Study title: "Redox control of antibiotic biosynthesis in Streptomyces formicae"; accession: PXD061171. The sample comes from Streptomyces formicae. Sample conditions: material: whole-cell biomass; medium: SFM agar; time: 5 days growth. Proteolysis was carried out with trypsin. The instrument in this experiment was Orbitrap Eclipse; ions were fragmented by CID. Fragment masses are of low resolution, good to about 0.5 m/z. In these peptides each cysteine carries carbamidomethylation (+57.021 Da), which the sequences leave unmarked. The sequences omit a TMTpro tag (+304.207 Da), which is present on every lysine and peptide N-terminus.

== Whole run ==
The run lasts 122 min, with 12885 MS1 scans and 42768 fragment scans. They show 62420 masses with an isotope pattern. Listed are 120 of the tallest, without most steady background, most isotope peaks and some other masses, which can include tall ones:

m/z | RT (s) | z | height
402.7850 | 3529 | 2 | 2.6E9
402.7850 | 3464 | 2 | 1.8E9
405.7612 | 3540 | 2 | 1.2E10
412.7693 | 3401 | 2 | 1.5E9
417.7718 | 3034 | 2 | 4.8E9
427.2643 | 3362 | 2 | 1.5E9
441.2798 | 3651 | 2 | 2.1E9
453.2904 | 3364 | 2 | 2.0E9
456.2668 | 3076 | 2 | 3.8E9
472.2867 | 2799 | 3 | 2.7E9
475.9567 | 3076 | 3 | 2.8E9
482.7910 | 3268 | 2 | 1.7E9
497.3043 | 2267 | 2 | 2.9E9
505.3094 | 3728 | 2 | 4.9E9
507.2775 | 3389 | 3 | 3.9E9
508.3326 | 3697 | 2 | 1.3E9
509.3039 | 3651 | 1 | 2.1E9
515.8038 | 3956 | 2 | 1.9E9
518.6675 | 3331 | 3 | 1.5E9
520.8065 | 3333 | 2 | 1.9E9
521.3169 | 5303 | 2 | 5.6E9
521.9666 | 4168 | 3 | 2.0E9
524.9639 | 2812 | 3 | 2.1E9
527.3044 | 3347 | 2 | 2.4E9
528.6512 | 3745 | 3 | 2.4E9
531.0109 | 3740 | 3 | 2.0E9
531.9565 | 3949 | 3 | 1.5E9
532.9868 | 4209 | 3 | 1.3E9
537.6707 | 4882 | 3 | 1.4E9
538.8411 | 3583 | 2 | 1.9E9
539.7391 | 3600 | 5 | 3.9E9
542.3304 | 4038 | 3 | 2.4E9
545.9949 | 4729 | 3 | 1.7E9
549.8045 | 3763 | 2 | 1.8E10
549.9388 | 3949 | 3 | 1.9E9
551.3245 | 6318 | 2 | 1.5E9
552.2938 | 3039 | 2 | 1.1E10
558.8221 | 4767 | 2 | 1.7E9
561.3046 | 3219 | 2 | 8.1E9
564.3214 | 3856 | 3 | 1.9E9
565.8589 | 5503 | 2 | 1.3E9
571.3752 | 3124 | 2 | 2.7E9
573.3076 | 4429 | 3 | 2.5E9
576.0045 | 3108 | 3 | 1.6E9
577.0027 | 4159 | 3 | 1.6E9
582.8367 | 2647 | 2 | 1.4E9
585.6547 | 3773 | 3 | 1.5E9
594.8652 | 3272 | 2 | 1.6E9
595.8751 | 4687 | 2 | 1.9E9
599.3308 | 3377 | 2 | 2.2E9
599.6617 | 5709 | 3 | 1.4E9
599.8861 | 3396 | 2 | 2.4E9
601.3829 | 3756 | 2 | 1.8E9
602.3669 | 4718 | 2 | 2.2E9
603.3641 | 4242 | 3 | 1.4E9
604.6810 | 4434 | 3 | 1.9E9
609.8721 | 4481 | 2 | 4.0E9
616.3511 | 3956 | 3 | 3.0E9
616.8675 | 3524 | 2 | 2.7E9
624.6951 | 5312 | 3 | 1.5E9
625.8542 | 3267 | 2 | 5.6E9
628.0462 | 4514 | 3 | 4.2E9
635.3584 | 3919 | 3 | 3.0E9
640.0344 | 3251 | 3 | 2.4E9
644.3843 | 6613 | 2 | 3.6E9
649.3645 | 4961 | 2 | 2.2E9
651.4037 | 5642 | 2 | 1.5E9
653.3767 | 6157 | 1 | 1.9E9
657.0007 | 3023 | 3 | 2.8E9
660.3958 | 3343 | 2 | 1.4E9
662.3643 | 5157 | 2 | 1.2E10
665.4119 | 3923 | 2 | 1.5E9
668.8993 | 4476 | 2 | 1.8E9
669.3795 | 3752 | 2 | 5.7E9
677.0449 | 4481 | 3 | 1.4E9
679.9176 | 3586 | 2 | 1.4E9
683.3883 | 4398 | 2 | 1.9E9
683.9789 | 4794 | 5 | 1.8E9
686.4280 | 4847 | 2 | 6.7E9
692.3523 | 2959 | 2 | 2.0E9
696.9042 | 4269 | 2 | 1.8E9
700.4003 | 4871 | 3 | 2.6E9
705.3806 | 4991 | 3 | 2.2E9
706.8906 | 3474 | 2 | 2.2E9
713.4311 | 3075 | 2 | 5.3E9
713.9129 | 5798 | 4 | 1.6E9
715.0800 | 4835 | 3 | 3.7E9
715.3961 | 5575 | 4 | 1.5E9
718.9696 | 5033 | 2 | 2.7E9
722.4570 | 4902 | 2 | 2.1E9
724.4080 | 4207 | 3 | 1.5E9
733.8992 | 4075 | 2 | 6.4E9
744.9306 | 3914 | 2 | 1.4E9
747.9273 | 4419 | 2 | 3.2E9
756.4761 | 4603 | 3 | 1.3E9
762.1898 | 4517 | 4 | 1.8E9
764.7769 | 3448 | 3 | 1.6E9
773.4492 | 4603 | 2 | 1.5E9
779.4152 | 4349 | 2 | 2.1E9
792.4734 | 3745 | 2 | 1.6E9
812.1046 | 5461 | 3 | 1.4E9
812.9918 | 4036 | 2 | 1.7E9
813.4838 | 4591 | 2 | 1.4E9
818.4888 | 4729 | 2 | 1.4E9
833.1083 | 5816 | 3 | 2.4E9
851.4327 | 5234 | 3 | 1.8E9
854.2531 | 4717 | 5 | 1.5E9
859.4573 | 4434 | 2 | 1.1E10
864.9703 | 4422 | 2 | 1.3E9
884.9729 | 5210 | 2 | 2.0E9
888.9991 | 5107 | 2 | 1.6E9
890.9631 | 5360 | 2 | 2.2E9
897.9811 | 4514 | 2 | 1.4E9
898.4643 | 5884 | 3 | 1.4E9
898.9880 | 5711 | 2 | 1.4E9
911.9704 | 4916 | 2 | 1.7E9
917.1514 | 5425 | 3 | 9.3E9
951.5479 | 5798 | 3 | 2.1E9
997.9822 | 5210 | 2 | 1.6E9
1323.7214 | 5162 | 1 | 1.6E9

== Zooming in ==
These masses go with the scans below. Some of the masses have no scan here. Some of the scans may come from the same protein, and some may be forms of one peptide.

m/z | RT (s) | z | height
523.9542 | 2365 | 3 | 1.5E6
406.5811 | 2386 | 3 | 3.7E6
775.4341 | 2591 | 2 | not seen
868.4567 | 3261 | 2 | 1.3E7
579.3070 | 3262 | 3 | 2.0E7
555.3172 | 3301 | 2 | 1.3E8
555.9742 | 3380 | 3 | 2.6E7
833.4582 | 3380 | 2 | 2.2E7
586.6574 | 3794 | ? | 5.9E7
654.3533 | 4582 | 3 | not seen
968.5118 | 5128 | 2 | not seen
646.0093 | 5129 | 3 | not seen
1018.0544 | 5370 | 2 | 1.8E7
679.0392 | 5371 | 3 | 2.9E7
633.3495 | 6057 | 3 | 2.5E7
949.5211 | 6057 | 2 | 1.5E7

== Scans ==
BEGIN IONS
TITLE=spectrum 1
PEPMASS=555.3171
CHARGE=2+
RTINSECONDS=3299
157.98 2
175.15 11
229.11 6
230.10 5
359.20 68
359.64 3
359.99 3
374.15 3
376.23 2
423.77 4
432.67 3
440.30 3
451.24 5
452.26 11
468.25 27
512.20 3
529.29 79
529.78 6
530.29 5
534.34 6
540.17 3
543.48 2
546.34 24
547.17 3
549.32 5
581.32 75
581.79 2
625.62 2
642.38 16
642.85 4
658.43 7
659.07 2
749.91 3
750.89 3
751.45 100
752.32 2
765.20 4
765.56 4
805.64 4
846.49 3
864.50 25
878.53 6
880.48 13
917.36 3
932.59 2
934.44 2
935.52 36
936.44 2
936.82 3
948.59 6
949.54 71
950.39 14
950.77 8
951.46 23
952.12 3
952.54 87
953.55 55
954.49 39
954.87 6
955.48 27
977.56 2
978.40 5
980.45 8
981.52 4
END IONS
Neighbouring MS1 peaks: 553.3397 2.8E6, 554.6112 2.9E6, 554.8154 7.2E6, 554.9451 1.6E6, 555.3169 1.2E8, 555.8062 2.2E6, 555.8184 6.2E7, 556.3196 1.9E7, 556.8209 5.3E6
Ion assignments: 175.15 (y1); 529.29 (y5); 658.43 (y6); 452.26 (b1); 581.32 (b2); 864.50 (b5); 935.52 (b6); 229.11 (y2-NH3); 512.20 (y5-NH3); 846.49 (b5-H2O); 546.34 (precursor-H2O^2+); 936.44 (b6 isotope)
Assignment: FEPSVAR
Confidence in the match: secure
From: Putative glycosyltransferase (KY5_4995c, A0A291QEX9)

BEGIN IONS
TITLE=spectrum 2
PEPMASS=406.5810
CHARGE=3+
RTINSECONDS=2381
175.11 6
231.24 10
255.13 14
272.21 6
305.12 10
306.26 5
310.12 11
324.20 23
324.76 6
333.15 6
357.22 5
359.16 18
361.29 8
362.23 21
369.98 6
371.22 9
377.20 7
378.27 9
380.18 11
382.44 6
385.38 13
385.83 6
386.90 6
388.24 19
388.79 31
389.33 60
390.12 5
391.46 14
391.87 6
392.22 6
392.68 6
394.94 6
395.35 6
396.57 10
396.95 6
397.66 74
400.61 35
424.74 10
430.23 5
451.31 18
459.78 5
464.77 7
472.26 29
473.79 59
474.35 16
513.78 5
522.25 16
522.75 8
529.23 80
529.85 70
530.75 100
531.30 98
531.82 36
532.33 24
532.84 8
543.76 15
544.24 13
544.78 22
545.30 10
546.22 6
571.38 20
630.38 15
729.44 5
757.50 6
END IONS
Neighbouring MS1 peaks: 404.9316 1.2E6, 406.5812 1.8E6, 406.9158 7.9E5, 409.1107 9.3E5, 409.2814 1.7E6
Ion assignments: 175.11 (y1); 272.21 (y2); 359.16 (y3); 472.26 (y4); 571.38 (y5); 757.50 (y7); 231.24 (b1^2+); 324.20 (b3^2+); 430.23 (b5^2+); 473.79 (b6^2+); 522.25 (b7^2+); 255.13 (y2-NH3); 630.38 (b3-NH3); 400.61 (precursor-H2O^3+)
Assignment: RGEVLSPR
Confidence in the match: favoured
Could also be: EGRVTVPR (outside chance)
From: Putative glycosyltransferase (KY5_4995c, A0A291QEX9), if the peptide is right

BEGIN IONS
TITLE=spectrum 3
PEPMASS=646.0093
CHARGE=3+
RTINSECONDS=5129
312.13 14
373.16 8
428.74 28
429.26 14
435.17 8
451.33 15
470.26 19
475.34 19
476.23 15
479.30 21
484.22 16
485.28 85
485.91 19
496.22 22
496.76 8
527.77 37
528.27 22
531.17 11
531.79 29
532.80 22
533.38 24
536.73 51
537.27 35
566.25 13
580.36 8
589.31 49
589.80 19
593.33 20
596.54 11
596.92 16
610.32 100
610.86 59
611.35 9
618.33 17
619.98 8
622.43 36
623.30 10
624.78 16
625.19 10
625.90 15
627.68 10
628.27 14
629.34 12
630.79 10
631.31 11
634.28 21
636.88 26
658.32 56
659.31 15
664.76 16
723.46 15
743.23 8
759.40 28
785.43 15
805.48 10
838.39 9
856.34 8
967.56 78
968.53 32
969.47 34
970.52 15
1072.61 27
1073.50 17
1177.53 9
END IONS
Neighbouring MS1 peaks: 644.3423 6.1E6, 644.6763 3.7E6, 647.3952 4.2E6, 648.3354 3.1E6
Ion assignments: 658.32 (y5); 759.40 (y6); 969.47 (y8); 485.28 (y8^2+); 475.34 (b2); 622.43 (b3); 723.46 (b4); 838.39 (b5); 967.56 (b6); 589.31 (b8^2+); 580.36 (b8-H2O^2+); 623.30 (b3 isotope); 659.31 (y5 isotope); 968.53 (b6 isotope); 970.52 (y8 isotope)
Assignment: AVFTDEPLTPEWAR
Confidence in the match: secure
From: Transcriptional regulator, TetR family (KY5_7727c, A0A291QMU0)

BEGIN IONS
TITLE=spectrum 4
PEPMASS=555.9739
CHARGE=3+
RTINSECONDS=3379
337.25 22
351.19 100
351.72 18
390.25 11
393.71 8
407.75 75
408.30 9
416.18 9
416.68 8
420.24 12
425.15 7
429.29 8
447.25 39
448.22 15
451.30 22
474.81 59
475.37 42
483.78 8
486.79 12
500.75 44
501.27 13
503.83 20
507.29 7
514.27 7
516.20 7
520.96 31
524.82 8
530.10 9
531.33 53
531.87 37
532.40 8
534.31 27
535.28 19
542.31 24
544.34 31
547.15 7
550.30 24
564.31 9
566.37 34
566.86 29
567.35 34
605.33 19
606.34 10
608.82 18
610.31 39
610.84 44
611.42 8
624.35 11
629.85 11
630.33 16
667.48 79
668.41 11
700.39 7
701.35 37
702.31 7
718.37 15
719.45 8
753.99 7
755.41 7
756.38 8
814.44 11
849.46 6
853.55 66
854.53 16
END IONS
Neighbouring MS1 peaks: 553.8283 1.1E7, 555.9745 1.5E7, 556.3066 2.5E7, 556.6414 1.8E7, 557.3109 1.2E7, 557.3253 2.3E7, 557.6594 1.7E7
Ion assignments: 390.25 (y4); 447.25 (y5); 534.31 (y6); 605.33 (y7); 718.37 (y8); 849.46 (b6); 474.81 (b7^2+); 531.33 (b8^2+); 566.86 (b9^2+); 610.84 (b10^2+); 667.48 (b12^2+); 429.29 (y5-H2O); 516.20 (y6-H2O); 700.39 (y8-H2O); 550.30 (precursor-H2O^3+); 448.22 (y5 isotope); 606.34 (y7 isotope); 719.45 (y8 isotope)
Assignment: SVAASEVIASGGGTR
Confidence in the match: probable
From: Anhydro-N-acetylmuramic acid kinase (anmK, A0A291QKE1)

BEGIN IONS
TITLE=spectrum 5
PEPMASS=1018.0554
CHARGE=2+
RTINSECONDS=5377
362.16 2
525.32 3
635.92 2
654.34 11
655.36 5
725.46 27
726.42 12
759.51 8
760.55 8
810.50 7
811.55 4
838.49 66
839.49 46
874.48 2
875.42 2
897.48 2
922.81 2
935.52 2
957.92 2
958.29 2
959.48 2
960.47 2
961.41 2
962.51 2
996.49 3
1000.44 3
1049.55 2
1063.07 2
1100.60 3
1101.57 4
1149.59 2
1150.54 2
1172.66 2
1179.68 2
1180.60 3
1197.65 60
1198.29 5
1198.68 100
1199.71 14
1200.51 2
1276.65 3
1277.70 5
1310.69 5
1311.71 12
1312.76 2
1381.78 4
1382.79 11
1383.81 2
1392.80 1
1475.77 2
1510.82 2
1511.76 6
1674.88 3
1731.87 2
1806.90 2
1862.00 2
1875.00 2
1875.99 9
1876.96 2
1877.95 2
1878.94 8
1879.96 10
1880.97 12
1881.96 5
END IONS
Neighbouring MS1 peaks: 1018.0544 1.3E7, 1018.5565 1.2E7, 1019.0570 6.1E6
Ion assignments: 759.51 (y7); 874.48 (y8); 1100.60 (y10); 1197.65 (y11); 1310.69 (y12); 1381.78 (y13); 1510.82 (y14); 525.32 (b2); 654.34 (b3); 725.46 (b4); 838.49 (b5); 935.52 (b6); 1276.65 (b9); 1179.68 (y11-H2O); 1180.60 (y11-NH3); 810.50 (a5); 655.36 (b3 isotope); 726.42 (b4 isotope); 839.49 (b5 isotope)
Assignment: GYEALPPEDVVATLTR
Confidence in the match: secure
From: Anhydro-N-acetylmuramic acid kinase (anmK, A0A291QKE1)

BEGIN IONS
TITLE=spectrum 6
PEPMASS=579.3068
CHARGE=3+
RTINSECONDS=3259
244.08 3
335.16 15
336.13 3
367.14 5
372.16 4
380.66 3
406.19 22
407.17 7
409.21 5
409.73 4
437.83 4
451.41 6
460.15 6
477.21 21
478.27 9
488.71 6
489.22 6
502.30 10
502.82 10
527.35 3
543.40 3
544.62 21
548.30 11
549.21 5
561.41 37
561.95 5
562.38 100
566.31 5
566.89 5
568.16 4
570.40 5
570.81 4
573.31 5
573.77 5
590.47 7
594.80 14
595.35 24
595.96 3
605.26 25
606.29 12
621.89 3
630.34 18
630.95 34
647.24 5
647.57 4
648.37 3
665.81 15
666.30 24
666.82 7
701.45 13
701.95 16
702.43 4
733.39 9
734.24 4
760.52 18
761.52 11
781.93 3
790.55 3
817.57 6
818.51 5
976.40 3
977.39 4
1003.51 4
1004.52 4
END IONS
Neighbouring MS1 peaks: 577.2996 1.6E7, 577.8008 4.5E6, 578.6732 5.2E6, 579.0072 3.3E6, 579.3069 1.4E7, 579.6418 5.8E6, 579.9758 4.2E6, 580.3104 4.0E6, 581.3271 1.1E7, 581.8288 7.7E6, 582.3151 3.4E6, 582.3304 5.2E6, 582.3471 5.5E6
Ion assignments: 335.16 (y2); 406.19 (y3); 477.21 (y4); 548.30 (y5); 605.26 (y6); 733.39 (y7); 367.14 (y7^2+); 976.40 (y10); 488.71 (y10^2+); 573.77 (y12^2+); 590.47 (b3); 760.52 (b5); 817.57 (b6); 437.83 (b7^2+); 1003.51 (b8); 502.30 (b8^2+); 566.31 (b9^2+); 594.80 (b10^2+); 666.30 (b12^2+); 701.45 (b13^2+); 562.38 (a3); 630.34 (y13^2+ or b11^2+); 407.17 (y3 isotope); 478.27 (y4 isotope); 549.21 (y5 isotope); 606.29 (y6 isotope); 734.24 (y7 isotope); 761.52 (b5 isotope)
Assignment: ATIGIGGEQGAAACR
Confidence in the match: secure
From: Transcriptional regulator, TetR family (KY5_7727c, A0A291QMU0)

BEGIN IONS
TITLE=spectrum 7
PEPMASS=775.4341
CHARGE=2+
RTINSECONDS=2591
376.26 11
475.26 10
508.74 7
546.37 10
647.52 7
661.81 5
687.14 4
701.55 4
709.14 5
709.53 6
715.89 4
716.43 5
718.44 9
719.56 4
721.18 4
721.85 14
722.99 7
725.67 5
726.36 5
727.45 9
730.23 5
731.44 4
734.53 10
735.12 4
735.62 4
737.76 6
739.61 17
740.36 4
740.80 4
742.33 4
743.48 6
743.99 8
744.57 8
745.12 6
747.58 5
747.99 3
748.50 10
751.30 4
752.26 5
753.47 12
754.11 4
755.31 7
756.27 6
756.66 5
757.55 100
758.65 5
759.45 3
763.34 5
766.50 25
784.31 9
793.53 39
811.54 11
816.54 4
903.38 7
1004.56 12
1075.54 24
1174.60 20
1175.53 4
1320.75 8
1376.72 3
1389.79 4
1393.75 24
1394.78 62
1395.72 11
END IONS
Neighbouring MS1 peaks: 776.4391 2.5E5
Ion assignments: 816.54 (y10); 903.38 (y11); 1004.56 (y12); 1075.54 (y13); 1174.60 (y14); 376.26 (b1); 475.26 (b2); 546.37 (b3); 647.52 (b4); 734.53 (b5); 742.33 (y9-NH3); 716.43 (b5-H2O); 766.50 (precursor-H2O^2+); 1175.53 (y14 isotope)
Assignment: AVATSGGAGATAGVR
Confidence in the match: probable
From: Puitative transferase (KY5_6934, A0A291QK49)

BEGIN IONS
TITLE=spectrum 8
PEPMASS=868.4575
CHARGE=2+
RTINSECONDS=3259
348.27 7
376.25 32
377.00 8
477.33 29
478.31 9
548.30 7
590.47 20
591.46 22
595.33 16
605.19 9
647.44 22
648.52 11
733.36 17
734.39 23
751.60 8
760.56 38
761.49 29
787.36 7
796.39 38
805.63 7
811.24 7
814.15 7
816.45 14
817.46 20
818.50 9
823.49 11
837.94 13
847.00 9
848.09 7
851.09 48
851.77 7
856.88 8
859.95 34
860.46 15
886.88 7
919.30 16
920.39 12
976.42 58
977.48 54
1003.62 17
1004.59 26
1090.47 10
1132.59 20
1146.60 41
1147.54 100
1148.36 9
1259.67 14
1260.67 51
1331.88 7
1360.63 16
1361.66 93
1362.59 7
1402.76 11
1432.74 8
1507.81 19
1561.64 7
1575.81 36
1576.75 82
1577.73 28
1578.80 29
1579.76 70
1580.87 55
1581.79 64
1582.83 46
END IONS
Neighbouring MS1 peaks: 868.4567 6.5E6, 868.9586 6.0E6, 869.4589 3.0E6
The same neutral mass as scan 6, at another charge and at about the same time. The peaks in common include scan 6's b3, b5, b6, b8, y5, y6, y7 and y10.
Ion assignments: 548.30 (y5); 605.19 (y6); 733.36 (y7); 919.30 (y9); 976.42 (y10); 1146.60 (y12); 1259.67 (y13); 1360.63 (y14); 376.25 (b1); 590.47 (b3); 647.44 (b4); 760.56 (b5); 817.46 (b6); 1003.62 (b8); 348.27 (a1); 477.33 (b2 or y4); 859.95 (precursor-H2O^2+); 648.52 (b4 isotope); 818.50 (b6 isotope)
Assignment: ATIGIGGEQGAAACR
Confidence in the match: secure
From: Transcriptional regulator, TetR family (KY5_7727c, A0A291QMU0)

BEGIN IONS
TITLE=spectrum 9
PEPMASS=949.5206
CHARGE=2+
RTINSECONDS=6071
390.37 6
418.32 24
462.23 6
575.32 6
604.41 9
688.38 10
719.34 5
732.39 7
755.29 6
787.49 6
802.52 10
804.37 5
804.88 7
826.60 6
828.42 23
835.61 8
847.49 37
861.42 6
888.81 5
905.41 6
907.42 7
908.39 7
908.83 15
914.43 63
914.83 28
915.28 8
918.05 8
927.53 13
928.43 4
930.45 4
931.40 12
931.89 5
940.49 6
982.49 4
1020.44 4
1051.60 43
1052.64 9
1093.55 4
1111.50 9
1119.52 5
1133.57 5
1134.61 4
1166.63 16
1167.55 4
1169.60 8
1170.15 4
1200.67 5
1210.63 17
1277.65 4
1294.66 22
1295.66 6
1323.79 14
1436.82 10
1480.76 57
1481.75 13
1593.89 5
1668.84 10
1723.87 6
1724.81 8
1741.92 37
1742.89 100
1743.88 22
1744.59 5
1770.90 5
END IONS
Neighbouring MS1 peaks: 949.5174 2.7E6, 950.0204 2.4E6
Ion assignments: 462.23 (y4); 575.32 (y5); 688.38 (y6); 787.49 (y7); 1051.60 (y9); 1166.63 (y10); 1294.66 (y11); 1480.76 (y12); 418.32 (b1); 604.41 (b2); 732.39 (b3); 847.49 (b4); 1111.50 (b6); 1210.63 (b7); 1323.79 (b8); 1436.82 (b9); 1723.87 (b12); 1277.65 (y11-NH3); 930.45 (b5-H2O); 931.40 (b5-NH3); 1093.55 (b6-H2O); 390.37 (a1); 940.49 (precursor-H2O^2+); 1052.64 (y9 isotope); 1167.55 (y10 isotope); 1295.66 (y11 isotope); 1481.75 (y12 isotope)
Assignment: LWQDTYVLLTGER
Confidence in the match: secure
From: Monooxygenase (KY5_6676, A0A291QJQ1)

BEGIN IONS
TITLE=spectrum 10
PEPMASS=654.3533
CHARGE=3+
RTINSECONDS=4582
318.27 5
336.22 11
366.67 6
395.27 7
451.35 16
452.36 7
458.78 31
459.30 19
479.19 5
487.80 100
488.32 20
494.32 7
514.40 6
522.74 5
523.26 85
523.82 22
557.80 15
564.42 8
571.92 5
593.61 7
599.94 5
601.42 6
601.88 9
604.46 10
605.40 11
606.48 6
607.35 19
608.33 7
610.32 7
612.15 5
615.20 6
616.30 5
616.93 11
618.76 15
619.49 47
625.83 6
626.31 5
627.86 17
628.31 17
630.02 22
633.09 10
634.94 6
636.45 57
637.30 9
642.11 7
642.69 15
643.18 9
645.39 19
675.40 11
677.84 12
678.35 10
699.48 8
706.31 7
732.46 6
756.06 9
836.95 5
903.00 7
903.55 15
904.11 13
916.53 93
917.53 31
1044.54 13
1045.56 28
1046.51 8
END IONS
Ion assignments: 607.35 (y5); 706.31 (y6); 916.53 (y8); 458.78 (y8^2+); 494.32 (y9^2+); 1044.54 (y10); 522.74 (y10^2+); 604.46 (b3); 675.40 (b4); 732.46 (b5); 487.80 (b8^2+); 1045.56 (b9); 571.92 (b10^2+); 628.31 (b11^2+); 677.84 (b12^2+); 619.49 (b11-H2O^2+); 608.33 (y5 isotope); 1046.51 (b9 isotope)
Assignment: DIAAGGQGAPLVSMVDR
Confidence in the match: secure
From: Anhydro-N-acetylmuramic acid kinase (anmK, A0A291QKE1)

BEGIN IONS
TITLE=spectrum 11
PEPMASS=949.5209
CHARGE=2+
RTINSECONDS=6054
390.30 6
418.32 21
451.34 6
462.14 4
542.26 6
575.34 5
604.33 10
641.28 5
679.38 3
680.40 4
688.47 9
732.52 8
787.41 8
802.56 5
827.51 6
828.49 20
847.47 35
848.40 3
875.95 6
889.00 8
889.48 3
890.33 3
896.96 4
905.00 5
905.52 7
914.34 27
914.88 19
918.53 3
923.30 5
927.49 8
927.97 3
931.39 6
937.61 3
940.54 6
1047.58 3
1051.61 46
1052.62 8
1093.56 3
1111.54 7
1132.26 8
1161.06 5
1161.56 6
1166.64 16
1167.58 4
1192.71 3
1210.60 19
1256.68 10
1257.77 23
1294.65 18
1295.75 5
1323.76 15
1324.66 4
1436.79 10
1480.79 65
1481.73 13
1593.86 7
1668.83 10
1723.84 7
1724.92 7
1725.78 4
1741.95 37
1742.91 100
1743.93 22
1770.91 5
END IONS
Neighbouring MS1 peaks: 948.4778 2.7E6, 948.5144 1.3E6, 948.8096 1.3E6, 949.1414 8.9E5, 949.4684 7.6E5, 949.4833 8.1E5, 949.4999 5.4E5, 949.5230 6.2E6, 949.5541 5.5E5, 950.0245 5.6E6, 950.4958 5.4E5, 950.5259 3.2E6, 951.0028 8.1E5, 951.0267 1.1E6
The same precursor as scan 9 and at about the same time. The peaks in common include that scan's y4, y5, y6, y7, y9, y10, y11 and y12.
Ion assignments: 462.14 (y4); 575.34 (y5); 688.47 (y6); 787.41 (y7); 1051.61 (y9); 1166.64 (y10); 1294.65 (y11); 1480.79 (y12); 418.32 (b1); 604.33 (b2); 732.52 (b3); 847.47 (b4); 1111.54 (b6); 1210.60 (b7); 1323.76 (b8); 1436.79 (b9); 1723.84 (b12); 931.39 (b5-NH3); 1093.56 (b6-H2O); 1192.71 (b7-H2O); 390.30 (a1); 940.54 (precursor-H2O^2+); 848.40 (b4 isotope); 1052.62 (y9 isotope); 1167.58 (y10 isotope); 1324.66 (b8 isotope); 1481.73 (y12 isotope); 1724.92 (b12 isotope)
Assignment: LWQDTYVLLTGER
Confidence in the match: secure
From: Monooxygenase (KY5_6676, A0A291QJQ1)

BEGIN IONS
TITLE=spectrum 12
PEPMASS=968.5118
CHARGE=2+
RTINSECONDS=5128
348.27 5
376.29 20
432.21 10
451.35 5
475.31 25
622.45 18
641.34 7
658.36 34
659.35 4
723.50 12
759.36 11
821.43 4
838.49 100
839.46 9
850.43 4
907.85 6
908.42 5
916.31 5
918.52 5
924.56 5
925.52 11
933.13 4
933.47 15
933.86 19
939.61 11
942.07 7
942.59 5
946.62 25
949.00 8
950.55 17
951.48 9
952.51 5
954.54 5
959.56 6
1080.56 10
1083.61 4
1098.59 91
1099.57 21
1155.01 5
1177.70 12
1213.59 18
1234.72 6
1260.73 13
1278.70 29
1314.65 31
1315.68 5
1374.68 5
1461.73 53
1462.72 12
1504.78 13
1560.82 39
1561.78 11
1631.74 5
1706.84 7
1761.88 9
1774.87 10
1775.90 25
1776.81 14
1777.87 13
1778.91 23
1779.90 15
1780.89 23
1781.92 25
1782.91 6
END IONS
The same neutral mass as scan 3, in a different charge state and at about the same time. The peaks in common include scan 3's b2, b3, b4, b5, y5 and y6.
Ion assignments: 432.21 (y3); 658.36 (y5); 759.36 (y6); 1098.59 (y9); 1213.59 (y10); 1314.65 (y11); 1461.73 (y12); 1560.82 (y13); 376.29 (b1); 475.31 (b2); 622.45 (b3); 723.50 (b4); 838.49 (b5); 1177.70 (b8); 1278.70 (b9); 1504.78 (b11); 1761.88 (b13); 641.34 (y5-NH3); 1080.56 (y9-H2O); 821.43 (b5-NH3); 950.55 (b6-NH3); 1260.73 (b9-H2O); 348.27 (a1); 939.61 (a6); 959.56 (precursor-H2O^2+); 659.35 (y5 isotope); 839.46 (b5 isotope); 951.48 (b6-NH3 isotope); 1099.57 (y9 isotope); 1315.68 (y11 isotope); 1462.72 (y12 isotope); 1561.78 (y13 isotope)
Assignment: AVFTDEPLTPEWAR
Confidence in the match: secure
From: Transcriptional regulator, TetR family (KY5_7727c, A0A291QMU0)

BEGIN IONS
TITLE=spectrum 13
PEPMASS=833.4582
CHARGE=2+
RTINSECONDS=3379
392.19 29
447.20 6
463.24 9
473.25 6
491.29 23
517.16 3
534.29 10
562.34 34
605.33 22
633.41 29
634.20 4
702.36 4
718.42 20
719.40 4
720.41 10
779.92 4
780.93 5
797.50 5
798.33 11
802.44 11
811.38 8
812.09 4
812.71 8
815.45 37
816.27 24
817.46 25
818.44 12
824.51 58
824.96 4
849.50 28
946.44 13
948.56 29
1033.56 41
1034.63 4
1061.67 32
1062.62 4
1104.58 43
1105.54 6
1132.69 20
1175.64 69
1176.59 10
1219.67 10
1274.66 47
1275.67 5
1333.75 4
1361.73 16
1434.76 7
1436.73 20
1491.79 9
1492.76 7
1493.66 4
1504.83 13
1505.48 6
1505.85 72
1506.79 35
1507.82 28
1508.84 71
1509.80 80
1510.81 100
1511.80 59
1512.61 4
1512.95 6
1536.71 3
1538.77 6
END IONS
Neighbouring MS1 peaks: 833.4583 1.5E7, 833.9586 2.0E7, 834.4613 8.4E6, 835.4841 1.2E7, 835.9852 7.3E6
The same neutral mass as scan 4, in a different charge state and at about the same time. The peaks in common include that scan's b6, y5, y6, y7 and y8.
Ion assignments: 447.20 (y5); 534.29 (y6); 605.33 (y7); 718.42 (y8); 817.46 (y9); 946.44 (y10); 1033.56 (y11); 1104.58 (y12); 1175.64 (y13); 1274.66 (y14); 392.19 (b1); 491.29 (b2); 562.34 (b3); 633.41 (b4); 720.41 (b5); 849.50 (b6); 948.56 (b7); 1061.67 (b8); 1132.69 (b9); 1219.67 (b10); 1333.75 (b12); 1491.79 (b14); 473.25 (b2-H2O); 702.36 (b5-H2O); 463.24 (a2); 824.51 (precursor-H2O^2+); 719.40 (y8 isotope); 818.44 (y9 isotope); 1034.63 (y11 isotope); 1062.62 (b8 isotope); 1105.54 (y12 isotope); 1176.59 (y13 isotope); 1275.67 (y14 isotope); 1492.76 (b14 isotope)
Assignment: SVAASEVIASGGGTR
Confidence in the match: secure
From: Anhydro-N-acetylmuramic acid kinase (anmK, A0A291QKE1)

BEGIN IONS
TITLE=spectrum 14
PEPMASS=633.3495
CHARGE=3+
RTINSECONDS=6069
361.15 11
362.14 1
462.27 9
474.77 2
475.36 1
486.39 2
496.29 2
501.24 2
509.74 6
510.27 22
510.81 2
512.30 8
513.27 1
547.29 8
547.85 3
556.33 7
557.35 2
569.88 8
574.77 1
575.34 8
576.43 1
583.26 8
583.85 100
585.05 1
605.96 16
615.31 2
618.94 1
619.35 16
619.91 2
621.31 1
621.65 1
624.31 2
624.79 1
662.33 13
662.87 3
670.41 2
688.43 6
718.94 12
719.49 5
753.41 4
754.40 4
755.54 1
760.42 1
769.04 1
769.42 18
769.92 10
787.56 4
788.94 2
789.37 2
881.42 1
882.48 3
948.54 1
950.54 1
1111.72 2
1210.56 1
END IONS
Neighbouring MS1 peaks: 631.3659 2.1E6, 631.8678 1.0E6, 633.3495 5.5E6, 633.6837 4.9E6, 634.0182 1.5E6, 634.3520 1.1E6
Same neutral mass as scan 9, at another charge and at about the same time. The peaks in common include that scan's y4, y5, y6 and y7.
Ion assignments: 361.15 (y3); 462.27 (y4); 575.34 (y5); 688.43 (y6); 787.56 (y7); 950.54 (y8); 583.85 (y10^2+); 474.77 (b5^2+); 556.33 (b6^2+); 605.96 (b7^2+); 662.33 (b8^2+); 718.94 (b9^2+); 769.42 (b10^2+); 547.29 (b6-H2O^2+); 788.94 (b11-H2O^2+); 362.14 (y3 isotope)
Assignment: LWQDTYVLLTGER
Confidence in the match: secure
From: Monooxygenase (KY5_6676, A0A291QJQ1)

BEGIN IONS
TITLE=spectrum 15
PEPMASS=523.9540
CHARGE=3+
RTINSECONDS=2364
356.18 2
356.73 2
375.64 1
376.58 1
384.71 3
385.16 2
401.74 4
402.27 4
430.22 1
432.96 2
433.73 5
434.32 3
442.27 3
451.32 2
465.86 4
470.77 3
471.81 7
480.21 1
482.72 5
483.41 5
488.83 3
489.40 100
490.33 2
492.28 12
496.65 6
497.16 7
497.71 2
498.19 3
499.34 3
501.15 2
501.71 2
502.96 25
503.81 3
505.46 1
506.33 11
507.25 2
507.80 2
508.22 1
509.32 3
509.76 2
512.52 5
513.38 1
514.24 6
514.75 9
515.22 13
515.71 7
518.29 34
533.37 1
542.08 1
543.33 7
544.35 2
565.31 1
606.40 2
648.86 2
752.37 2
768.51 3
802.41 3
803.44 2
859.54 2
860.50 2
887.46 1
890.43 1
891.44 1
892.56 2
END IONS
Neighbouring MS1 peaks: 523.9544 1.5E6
Ion assignments: 606.40 (y6); 802.41 (y8); 401.74 (y8^2+); 465.86 (y10^2+); 514.75 (y11^2+); 442.27 (b1); 543.33 (b2); 768.51 (b5); 515.22 (a2); 544.35 (b2 isotope); 803.44 (y8 isotope)
Assignment: HTPAGPVAM(+15.99)AAAR
Confidence in the match: secure
From: Puitative transferase (KY5_6934, A0A291QK49)

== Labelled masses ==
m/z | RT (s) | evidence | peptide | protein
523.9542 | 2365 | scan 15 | HTPAGPVAM(+15.99)AAAR | Puitative transferase (A0A291QK49)
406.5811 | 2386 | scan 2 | RGEVLSPR (uncertain) | Putative glycosyltransferase (A0A291QEX9), if the peptide is right
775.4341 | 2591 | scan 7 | AVATSGGAGATAGVR | Puitative transferase (A0A291QK49)
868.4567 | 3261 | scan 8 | ATIGIGGEQGAAACR | Transcriptional regulator, TetR family (A0A291QMU0)
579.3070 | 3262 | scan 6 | ATIGIGGEQGAAACR | Transcriptional regulator, TetR family (A0A291QMU0)
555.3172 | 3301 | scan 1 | FEPSVAR | Putative glycosyltransferase (A0A291QEX9)
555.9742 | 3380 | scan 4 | SVAASEVIASGGGTR | anmK
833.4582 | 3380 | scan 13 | SVAASEVIASGGGTR | anmK
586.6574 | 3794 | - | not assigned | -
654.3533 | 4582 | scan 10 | DIAAGGQGAPLVSMVDR | anmK
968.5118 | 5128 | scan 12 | AVFTDEPLTPEWAR | Transcriptional regulator, TetR family (A0A291QMU0)
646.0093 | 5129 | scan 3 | AVFTDEPLTPEWAR | Transcriptional regulator, TetR family (A0A291QMU0)
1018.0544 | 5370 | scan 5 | GYEALPPEDVVATLTR | anmK
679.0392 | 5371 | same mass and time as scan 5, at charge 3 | GYEALPPEDVVATLTR | anmK
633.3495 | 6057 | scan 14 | LWQDTYVLLTGER | Monooxygenase (A0A291QJQ1)
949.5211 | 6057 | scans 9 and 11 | LWQDTYVLLTGER | Monooxygenase (A0A291QJQ1)

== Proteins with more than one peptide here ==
- Scans 3, 6, 8 and 12: 2 peptides of Transcriptional regulator, TetR family (KY5_7727c, A0A291QMU0). These scans cover residues 115-129 and 168-181 of its 190 residues.
- Scans 4, 5, 10 and 13: 3 peptides of Anhydro-N-acetylmuramic acid kinase (anmK, A0A291QKE1). These scans cover residues 137-153, 255-270 and 282-296 of its 389 residues.
- Scans 7 and 15: 2 peptides of Puitative transferase (KY5_6934, A0A291QK49). These scans cover residues 125-137 and 145-159 of its 346 residues.